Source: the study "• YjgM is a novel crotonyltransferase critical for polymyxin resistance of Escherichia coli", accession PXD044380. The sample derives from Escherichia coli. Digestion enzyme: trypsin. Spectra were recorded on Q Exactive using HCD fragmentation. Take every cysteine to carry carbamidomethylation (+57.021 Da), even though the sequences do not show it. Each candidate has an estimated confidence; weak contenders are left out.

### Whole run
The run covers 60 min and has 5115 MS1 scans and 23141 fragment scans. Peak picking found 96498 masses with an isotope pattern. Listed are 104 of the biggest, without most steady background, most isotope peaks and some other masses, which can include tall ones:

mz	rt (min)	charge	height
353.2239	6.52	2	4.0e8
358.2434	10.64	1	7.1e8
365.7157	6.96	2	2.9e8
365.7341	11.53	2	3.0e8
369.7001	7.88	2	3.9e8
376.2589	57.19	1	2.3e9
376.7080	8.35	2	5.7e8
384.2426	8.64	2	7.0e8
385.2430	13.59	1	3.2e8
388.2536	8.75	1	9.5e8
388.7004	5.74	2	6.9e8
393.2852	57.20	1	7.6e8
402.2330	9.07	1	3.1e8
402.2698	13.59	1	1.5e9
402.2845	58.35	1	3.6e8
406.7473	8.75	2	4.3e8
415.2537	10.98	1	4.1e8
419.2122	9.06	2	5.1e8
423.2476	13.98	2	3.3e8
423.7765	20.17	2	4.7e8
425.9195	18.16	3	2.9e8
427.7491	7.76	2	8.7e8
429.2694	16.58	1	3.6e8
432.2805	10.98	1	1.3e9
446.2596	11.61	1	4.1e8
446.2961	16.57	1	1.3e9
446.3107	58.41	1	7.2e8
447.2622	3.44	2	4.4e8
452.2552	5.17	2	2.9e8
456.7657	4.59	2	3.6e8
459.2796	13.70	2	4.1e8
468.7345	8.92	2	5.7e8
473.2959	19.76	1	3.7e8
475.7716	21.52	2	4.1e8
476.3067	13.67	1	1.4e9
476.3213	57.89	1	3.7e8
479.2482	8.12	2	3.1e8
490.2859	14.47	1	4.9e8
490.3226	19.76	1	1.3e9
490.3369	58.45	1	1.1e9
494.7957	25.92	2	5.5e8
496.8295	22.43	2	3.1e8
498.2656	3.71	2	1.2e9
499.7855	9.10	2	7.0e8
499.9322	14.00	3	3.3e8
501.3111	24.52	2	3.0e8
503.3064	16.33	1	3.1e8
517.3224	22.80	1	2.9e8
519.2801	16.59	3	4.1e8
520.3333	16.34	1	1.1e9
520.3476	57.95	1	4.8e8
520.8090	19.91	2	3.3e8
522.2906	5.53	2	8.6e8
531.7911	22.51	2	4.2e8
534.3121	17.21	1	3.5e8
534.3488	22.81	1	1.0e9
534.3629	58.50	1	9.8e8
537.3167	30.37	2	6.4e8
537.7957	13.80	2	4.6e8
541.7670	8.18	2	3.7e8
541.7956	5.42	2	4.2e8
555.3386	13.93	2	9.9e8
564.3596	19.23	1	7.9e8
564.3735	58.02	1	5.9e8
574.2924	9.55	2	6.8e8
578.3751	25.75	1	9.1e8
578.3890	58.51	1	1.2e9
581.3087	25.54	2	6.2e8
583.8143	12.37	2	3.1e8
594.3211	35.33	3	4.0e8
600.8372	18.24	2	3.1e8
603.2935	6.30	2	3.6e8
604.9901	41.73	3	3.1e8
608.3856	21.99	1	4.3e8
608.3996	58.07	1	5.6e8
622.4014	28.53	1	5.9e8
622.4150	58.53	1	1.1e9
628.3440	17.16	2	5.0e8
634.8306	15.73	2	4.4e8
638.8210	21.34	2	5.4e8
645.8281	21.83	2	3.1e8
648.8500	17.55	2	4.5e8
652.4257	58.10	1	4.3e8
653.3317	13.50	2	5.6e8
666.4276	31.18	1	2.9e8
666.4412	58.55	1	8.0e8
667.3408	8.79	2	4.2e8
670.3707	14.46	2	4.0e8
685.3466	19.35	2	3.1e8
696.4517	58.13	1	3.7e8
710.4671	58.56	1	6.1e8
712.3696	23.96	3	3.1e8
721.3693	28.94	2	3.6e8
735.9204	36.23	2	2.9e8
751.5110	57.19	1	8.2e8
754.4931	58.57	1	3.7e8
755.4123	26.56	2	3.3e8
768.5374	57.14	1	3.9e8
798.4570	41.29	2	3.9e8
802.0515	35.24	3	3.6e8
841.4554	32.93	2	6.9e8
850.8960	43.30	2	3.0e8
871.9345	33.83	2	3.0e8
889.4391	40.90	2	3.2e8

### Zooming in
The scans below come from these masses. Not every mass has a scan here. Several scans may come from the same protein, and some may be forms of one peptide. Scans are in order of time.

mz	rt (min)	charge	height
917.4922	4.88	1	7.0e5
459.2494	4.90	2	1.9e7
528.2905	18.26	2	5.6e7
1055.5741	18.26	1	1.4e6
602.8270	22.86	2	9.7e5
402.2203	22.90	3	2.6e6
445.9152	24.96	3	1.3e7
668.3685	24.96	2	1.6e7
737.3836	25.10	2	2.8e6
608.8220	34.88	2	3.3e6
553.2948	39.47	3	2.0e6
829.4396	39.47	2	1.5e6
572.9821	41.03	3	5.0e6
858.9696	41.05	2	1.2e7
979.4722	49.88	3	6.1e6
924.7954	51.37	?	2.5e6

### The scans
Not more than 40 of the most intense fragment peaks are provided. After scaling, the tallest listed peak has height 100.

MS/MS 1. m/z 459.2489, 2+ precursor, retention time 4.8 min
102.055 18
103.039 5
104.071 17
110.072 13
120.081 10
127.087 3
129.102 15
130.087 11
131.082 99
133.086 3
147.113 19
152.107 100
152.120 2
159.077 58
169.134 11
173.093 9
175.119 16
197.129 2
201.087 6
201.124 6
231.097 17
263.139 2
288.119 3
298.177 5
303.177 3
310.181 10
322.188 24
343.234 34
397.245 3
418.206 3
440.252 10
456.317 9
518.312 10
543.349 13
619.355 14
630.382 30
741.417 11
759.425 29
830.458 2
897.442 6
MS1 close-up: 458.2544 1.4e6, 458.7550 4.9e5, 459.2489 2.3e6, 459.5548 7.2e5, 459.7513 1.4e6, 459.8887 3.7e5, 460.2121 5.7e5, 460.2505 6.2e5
Best match: SAESSLK(cr)K
Est. probability: 0.99
Also possible: nothing close
Assigned peaks: 102.06 imm. E; 129.10 y1-18; 130.09 y1-17; 131.08 a2; 147.11 y1; 159.08 b2; 173.09 internal-AE-28; 201.09 internal-AE; 201.12 internal-SL; 288.12 b3; 343.23 y2; 397.25 internal-SLK(cr); 456.32 y3; 543.35 y4; 630.38 y5; 741.42 y6-18; 759.43 y6; 830.46 y7

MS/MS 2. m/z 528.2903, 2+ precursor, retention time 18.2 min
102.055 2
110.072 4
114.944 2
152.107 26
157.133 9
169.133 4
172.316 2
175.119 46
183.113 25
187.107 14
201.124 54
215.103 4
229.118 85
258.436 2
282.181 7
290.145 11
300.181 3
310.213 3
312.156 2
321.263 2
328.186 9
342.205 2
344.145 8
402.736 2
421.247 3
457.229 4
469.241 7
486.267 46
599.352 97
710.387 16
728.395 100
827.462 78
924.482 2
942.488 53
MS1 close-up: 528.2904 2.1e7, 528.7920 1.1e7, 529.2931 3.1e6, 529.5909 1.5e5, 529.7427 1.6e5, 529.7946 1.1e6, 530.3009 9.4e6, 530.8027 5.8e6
Best match: LDVEIK(cr)DR
Est. probability: 0.99
Also possible: nothing close
Assigned peaks: 102.06 imm. E; 175.12 y1; 187.11 internal-DV-28; 201.12 a2; 215.10 internal-DV; 229.12 b2; 290.15 y2; 300.18 y4^2; 310.21 internal-IK(cr); 312.16 internal-K(cr)D; 328.19 b3; 342.21 internal-VEI; 344.15 internal-DVE; 457.23 b4; 469.24 y3-17; 486.27 y3; 599.35 y4; 710.39 y5-18; 728.40 y5; 827.46 y6; 924.48 y7-18; 942.49 y7

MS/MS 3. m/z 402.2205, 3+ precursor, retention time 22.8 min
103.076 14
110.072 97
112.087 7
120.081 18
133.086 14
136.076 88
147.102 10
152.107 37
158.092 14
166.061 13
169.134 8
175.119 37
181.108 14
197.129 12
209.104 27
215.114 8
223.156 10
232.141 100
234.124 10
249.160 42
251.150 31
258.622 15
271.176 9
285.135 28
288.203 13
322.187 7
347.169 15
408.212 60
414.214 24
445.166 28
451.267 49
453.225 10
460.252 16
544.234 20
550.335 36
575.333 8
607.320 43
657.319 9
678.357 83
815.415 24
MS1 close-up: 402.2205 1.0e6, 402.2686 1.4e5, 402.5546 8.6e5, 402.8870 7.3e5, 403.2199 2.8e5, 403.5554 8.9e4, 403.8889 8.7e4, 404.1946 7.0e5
Best match: IYLHAFLDGR
Est. probability: 0.99
Also possible: nothing close
Assigned peaks: 110.07 imm. H; 112.09 imm. R-17; 120.08 imm. F; 136.08 imm. Y; 158.09 y1-17; 175.12 y1; 181.11 internal-HA-28; 209.10 internal-HA; 215.11 y2-17; 223.16 internal-LH-28; 232.14 y2; 249.16 a2; 251.15 internal-LH; 322.19 internal-LHA; 347.17 y3; 408.21 y7^2; 414.21 internal-YLH; 460.25 y4; 607.32 y5; 678.36 y6; 815.42 y7
Probable second peptide in the scan: FHCVLVYLR (3+), giving 285.14 b2; 288.20 y2; 445.17 b3; 451.27 y3; 544.23 b4; 550.34 y4; 657.32 b5

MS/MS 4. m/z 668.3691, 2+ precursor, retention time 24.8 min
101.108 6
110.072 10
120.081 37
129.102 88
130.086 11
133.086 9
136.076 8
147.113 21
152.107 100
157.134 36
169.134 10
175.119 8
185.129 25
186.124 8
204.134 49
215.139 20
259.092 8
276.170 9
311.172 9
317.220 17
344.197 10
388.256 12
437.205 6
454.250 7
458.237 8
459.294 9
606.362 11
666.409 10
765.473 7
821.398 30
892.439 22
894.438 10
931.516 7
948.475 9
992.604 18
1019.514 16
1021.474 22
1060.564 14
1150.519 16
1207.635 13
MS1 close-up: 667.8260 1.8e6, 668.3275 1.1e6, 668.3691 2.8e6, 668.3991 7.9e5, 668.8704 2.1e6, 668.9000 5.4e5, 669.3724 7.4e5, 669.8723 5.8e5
Best match: KFEEK(cr)FAALGK
Est. probability: 0.99
Also possible: nothing close
Assigned peaks: 101.11 a1; 120.08 imm. F; 129.10 y1-18; 130.09 y1-17; 147.11 y1; 186.12 y2-18; 204.13 y2; 276.17 b2; 317.22 y3; 388.26 y4; 459.29 y5; 606.36 y6; 931.52 y8; 948.48 b7; 1019.51 b8; 1060.56 y9; 1207.64 y10

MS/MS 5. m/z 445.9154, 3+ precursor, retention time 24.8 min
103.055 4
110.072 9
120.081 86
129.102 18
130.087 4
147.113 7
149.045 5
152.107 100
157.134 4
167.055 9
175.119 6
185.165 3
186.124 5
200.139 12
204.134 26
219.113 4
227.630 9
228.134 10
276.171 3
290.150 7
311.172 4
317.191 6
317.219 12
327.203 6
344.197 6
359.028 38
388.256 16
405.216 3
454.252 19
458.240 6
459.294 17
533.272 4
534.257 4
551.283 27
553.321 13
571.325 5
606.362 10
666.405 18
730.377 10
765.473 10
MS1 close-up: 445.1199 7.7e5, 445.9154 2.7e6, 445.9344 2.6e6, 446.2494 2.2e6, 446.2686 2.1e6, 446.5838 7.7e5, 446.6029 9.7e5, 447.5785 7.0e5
Same neutral mass as scan 4, at another charge and at about the same time. Recurring here: that scan's b2, y1, y2, y3, y4, y5 and y6.
Best match: KFEEK(cr)FAALGK
Est. probability: 0.98
Also possible: nothing close
Assigned peaks: 120.08 imm. F; 129.10 y1-18; 130.09 y1-17; 147.11 y1; 186.12 y2-18; 204.13 y2; 276.17 b2; 290.15 internal-FAA; 317.22 y3; 388.26 y4; 405.22 b3; 459.29 y5; 534.26 b4; 606.36 y6; 730.38 b5

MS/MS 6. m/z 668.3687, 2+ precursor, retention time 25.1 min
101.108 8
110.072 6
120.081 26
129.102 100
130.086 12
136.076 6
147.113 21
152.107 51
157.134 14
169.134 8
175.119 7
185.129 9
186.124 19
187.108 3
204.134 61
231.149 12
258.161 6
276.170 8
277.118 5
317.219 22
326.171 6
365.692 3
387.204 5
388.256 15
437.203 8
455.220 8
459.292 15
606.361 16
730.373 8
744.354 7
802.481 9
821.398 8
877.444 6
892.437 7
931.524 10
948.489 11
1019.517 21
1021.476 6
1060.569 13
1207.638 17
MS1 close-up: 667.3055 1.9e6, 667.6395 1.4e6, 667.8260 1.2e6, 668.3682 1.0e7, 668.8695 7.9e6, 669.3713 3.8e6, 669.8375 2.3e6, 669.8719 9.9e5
The same precursor as scan 4 and at about the same time. The peaks in common include scan 4's y2, y3, y4, y5, y6, y8, y9 and y10.
Best match: KFEEK(cr)FAALGK
Est. probability: 0.99
Also possible: nothing close
Assigned peaks: 101.11 a1; 120.08 imm. F; 129.10 y1-18; 130.09 y1-17; 147.11 y1; 157.13 internal-AL-28; 185.13 internal-AL; 186.12 y2-18; 187.11 y2-17; 204.13 y2; 258.16 b2-18; 276.17 b2; 277.12 internal-FE; 317.22 y3; 326.17 internal-EK(cr); 365.69 b5^2; 387.20 b3-18; 388.26 y4; 459.29 y5; 606.36 y6; 730.37 b5; 802.48 y7; 877.44 b6; 931.52 y8; 948.49 b7; 1019.52 b8; 1060.57 y9; 1207.64 y10

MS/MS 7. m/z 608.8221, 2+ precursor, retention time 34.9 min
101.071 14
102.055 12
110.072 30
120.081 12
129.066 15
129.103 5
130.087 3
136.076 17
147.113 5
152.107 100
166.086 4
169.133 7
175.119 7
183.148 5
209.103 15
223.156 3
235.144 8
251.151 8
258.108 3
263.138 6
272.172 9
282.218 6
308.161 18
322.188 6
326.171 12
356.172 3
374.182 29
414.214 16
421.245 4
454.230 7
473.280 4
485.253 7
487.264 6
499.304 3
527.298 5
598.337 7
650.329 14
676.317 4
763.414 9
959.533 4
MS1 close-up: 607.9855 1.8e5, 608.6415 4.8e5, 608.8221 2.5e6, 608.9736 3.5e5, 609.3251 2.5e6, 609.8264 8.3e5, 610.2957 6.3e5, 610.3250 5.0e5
Best match: GAEK(cr)IYLHAF
Est. probability: 0.90
Also possible: nothing close
Assigned peaks: 101.07 a2; 102.06 imm. E; 110.07 imm. H; 120.08 imm. F; 129.07 b2; 136.08 imm. Y; 166.09 y1; 258.11 b3; 322.19 internal-LHA; 356.17 y3-18; 374.18 y3; 414.21 internal-YLH; 454.23 b4; 485.25 internal-YLHA; 487.26 y4; 527.30 internal-IYLH; 650.33 y5; 763.41 y6; 959.53 y7

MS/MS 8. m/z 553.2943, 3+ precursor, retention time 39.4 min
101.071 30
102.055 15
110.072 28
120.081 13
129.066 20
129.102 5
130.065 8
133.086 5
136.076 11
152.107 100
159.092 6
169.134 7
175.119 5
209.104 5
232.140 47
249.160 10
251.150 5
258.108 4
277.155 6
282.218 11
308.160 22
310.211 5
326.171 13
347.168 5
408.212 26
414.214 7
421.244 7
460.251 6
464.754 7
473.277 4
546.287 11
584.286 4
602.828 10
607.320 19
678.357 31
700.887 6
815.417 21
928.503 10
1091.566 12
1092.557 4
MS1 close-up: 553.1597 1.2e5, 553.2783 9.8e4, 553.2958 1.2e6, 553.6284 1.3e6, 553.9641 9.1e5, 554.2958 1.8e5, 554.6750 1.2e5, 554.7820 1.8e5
Relative to scan 7, this peptide measures about 441.23 Da heavier. The peaks in common include that scan's b2 and b3. Shifted by that mass: that scan's y1 to 607.32 (y5 here), y3 to 815.42 (y7 here), y4 to 928.50 (y8 here), y5 to 1091.57 (y9 here).
Best match: GAEK(cr)IYLHAFLDGR
Est. probability: 0.99
Also possible: nothing close
Assigned peaks: 101.07 a2; 102.06 imm. E; 110.07 imm. H; 120.08 imm. F; 129.07 b2; 136.08 imm. Y; 175.12 y1; 209.10 internal-HA; 232.14 y2; 249.16 internal-IY-28; 251.15 internal-LH; 258.11 b3; 277.16 internal-IY; 282.22 internal-K(cr)I-28; 308.16 internal-EK(cr)-18; 310.21 internal-K(cr)I; 326.17 internal-EK(cr); 347.17 y3; 408.21 y7^2; 414.21 internal-YLH; 460.25 y4; 464.75 y8^2; 473.28 internal-K(cr)IY; 546.29 y9^2; 602.83 y10^2; 607.32 y5; 678.36 y6; 700.89 y11^2; 815.42 y7; 928.50 y8; 1091.57 y9

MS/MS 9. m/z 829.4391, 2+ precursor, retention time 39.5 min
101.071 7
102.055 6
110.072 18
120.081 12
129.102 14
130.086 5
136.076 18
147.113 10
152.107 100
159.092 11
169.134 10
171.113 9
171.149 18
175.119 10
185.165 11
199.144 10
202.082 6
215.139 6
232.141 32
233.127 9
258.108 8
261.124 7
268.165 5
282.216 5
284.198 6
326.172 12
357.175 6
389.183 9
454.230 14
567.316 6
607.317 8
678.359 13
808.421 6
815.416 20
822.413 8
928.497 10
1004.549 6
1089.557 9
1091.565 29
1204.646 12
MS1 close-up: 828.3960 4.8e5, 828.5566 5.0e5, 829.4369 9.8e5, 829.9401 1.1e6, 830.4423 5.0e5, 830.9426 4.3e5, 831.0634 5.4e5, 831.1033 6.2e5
The same neutral mass as scan 8, in a different charge state and at about the same time. Recurring here: that scan's b3, y1, y2, y5, y6, y7, y8 and y9.
Best match: GAEK(cr)IYLHAFLDGR
Est. probability: 0.99
Also possible: nothing close
Assigned peaks: 101.07 a2; 102.06 imm. E; 110.07 imm. H; 120.08 imm. F; 136.08 imm. Y; 175.12 y1; 232.14 y2; 258.11 b3; 326.17 internal-EK(cr); 454.23 b4; 567.32 b5; 607.32 y5; 678.36 y6; 815.42 y7; 928.50 y8; 1091.57 y9; 1204.65 y10

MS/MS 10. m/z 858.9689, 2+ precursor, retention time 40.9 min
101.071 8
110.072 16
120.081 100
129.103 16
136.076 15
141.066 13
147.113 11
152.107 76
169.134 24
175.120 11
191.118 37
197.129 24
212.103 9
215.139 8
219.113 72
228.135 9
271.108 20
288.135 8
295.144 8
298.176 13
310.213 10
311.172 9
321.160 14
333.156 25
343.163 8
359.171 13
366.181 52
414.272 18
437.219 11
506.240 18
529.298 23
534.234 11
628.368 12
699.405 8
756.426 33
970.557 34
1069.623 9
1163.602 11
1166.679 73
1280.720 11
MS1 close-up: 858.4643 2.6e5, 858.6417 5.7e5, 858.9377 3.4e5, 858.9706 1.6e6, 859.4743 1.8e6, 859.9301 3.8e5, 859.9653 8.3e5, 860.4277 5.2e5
Best match: AFFANPVLTGAVDK(cr)AK
Est. probability: 0.98
Also possible: nothing close
Assigned peaks: 120.08 imm. F; 129.10 y1-18; 147.11 y1; 169.13 internal-PV-28; 191.12 a2; 197.13 internal-PV; 212.10 internal-NP; 215.14 internal-LT; 219.11 b2; 228.14 internal-GAV; 295.14 internal-FF; 310.21 internal-PVL; 311.17 internal-NPV; 333.16 internal-FAN; 343.16 internal-GAVD; 366.18 b3; 414.27 y3; 437.22 b4; 529.30 y4; 534.23 b5-17; 628.37 y5; 699.41 y6; 756.43 y7; 970.56 y9; 1069.62 y10; 1166.68 y11; 1280.72 y12

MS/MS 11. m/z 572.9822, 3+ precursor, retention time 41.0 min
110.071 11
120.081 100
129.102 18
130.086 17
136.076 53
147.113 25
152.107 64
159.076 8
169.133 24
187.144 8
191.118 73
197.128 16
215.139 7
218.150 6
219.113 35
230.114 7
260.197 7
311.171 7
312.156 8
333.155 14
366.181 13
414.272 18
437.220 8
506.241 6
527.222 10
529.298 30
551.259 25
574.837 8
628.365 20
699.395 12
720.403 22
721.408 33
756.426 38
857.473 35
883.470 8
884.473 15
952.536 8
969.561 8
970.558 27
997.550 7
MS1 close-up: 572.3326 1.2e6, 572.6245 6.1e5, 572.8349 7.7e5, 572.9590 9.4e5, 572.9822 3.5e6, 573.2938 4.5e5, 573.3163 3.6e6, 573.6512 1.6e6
Same neutral mass as scan 10, at another charge and at about the same time. The peaks in common include that scan's b3, b4, y1, y3, y4, y5, y7 and y9.
Best match: AFFANPVLTGAVDK(cr)AK
Est. probability: 0.99
Also possible: nothing close
Assigned peaks: 120.08 imm. F; 129.10 y1-18; 130.09 y1-17; 147.11 y1; 159.08 internal-TG; 169.13 internal-PV-28; 187.14 internal-LT-28; 191.12 a2; 197.13 internal-PV; 215.14 internal-LT; 218.15 y2; 219.11 b2; 230.11 internal-TGA; 311.17 internal-NPV; 312.16 internal-DK(cr); 333.16 internal-FAN; 366.18 b3; 414.27 y3; 437.22 b4; 529.30 y4; 551.26 b5; 574.84 y11-18^2; 628.37 y5; 756.43 y7; 857.47 y8; 970.56 y9

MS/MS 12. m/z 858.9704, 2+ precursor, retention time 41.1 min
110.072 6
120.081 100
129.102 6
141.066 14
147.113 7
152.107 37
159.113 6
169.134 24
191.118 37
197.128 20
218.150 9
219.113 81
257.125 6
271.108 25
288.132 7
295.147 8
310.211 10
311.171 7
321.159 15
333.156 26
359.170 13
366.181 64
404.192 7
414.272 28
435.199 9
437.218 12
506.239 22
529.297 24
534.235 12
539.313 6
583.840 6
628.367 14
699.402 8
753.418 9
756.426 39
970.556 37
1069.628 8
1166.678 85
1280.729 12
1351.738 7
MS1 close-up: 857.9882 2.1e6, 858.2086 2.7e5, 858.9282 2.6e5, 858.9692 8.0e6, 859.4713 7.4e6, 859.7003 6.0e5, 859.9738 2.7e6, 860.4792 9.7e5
The same neutral mass as scan 11, at another charge and at about the same time. Recurring here: that scan's b4, y1, y2, y3, y4, y5, y7 and y9.
Best match: AFFANPVLTGAVDK(cr)AK
Est. probability: 0.99
Also possible: nothing close
Assigned peaks: 120.08 imm. F; 129.10 y1-18; 147.11 y1; 169.13 internal-PV-28; 191.12 a2; 197.13 internal-PV; 218.15 y2; 219.11 b2; 295.15 internal-FF; 310.21 internal-PVL; 311.17 internal-NPV; 333.16 internal-FAN; 366.18 b3; 414.27 y3; 437.22 b4; 529.30 y4; 534.24 b5-17; 583.84 y11^2; 628.37 y5; 699.40 y6; 756.43 y7; 970.56 y9; 1069.63 y10; 1166.68 y11; 1280.73 y12

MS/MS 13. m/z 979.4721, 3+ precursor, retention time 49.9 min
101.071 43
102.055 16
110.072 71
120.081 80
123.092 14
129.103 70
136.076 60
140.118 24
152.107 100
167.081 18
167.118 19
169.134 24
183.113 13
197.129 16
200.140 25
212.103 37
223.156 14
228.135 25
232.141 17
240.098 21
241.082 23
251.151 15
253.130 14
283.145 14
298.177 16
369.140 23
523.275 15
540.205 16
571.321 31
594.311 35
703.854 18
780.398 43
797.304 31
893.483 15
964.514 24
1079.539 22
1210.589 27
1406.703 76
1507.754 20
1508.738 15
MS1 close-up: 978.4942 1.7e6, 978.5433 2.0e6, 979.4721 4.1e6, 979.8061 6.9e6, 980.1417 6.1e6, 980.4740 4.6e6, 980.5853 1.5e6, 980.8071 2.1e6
Best match: EEQQDNAIFSAK(cr)TPVMDALWANRPH
Est. probability: 0.40
Also possible: nothing close
Assigned peaks: 101.07 imm. Q; 102.06 a1; 110.07 imm. H; 120.08 imm. F; 169.13 internal-PV-28; 197.13 internal-PV; 241.08 b2-18; 253.13 y2; 298.18 internal-K(cr)T; 369.14 b3-18; 523.28 y4; 594.31 y5; 703.85 y12^2; 780.40 y6; 797.30 b7-18; 893.48 y7; 964.51 y8; 1079.54 y9; 1210.59 y10; 1406.70 y12; 1507.75 y13

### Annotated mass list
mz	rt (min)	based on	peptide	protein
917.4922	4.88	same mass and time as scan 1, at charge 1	SAESSLK(cr)K	gpmI
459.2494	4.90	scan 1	SAESSLK(cr)K	gpmI
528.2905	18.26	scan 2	LDVEIK(cr)DR	gpmI
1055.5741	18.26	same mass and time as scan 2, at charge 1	LDVEIK(cr)DR	gpmI
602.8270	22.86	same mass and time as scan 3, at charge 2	IYLHAFLDGR	gpmI
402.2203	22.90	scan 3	IYLHAFLDGR	gpmI
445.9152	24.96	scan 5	KFEEK(cr)FAALGK	gpmI
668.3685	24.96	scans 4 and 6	KFEEK(cr)FAALGK	gpmI
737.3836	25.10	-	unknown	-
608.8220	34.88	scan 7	GAEK(cr)IYLHAF	gpmI
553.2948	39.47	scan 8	GAEK(cr)IYLHAFLDGR	gpmI
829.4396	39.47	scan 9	GAEK(cr)IYLHAFLDGR	gpmI
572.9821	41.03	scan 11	AFFANPVLTGAVDK(cr)AK	gpmI
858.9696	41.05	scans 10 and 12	AFFANPVLTGAVDK(cr)AK	gpmI
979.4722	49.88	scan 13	EEQQDNAIFSAK(cr)TPVMDALWANRPH (only a guess)	gpmI, if the peptide is right
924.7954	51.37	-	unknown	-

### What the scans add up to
- Scans 1, 2, 3, 4, 5, 6, 7, 8, 9, 10, 11 and 12: 7 peptides of 2,3-bisphosphoglycerate-independent phosphoglycerate mutase (gpmI, P37689). These scans cover residues 84-107, 142-155 and 161-178 of its 514 residues. Scan 13 may belong here too.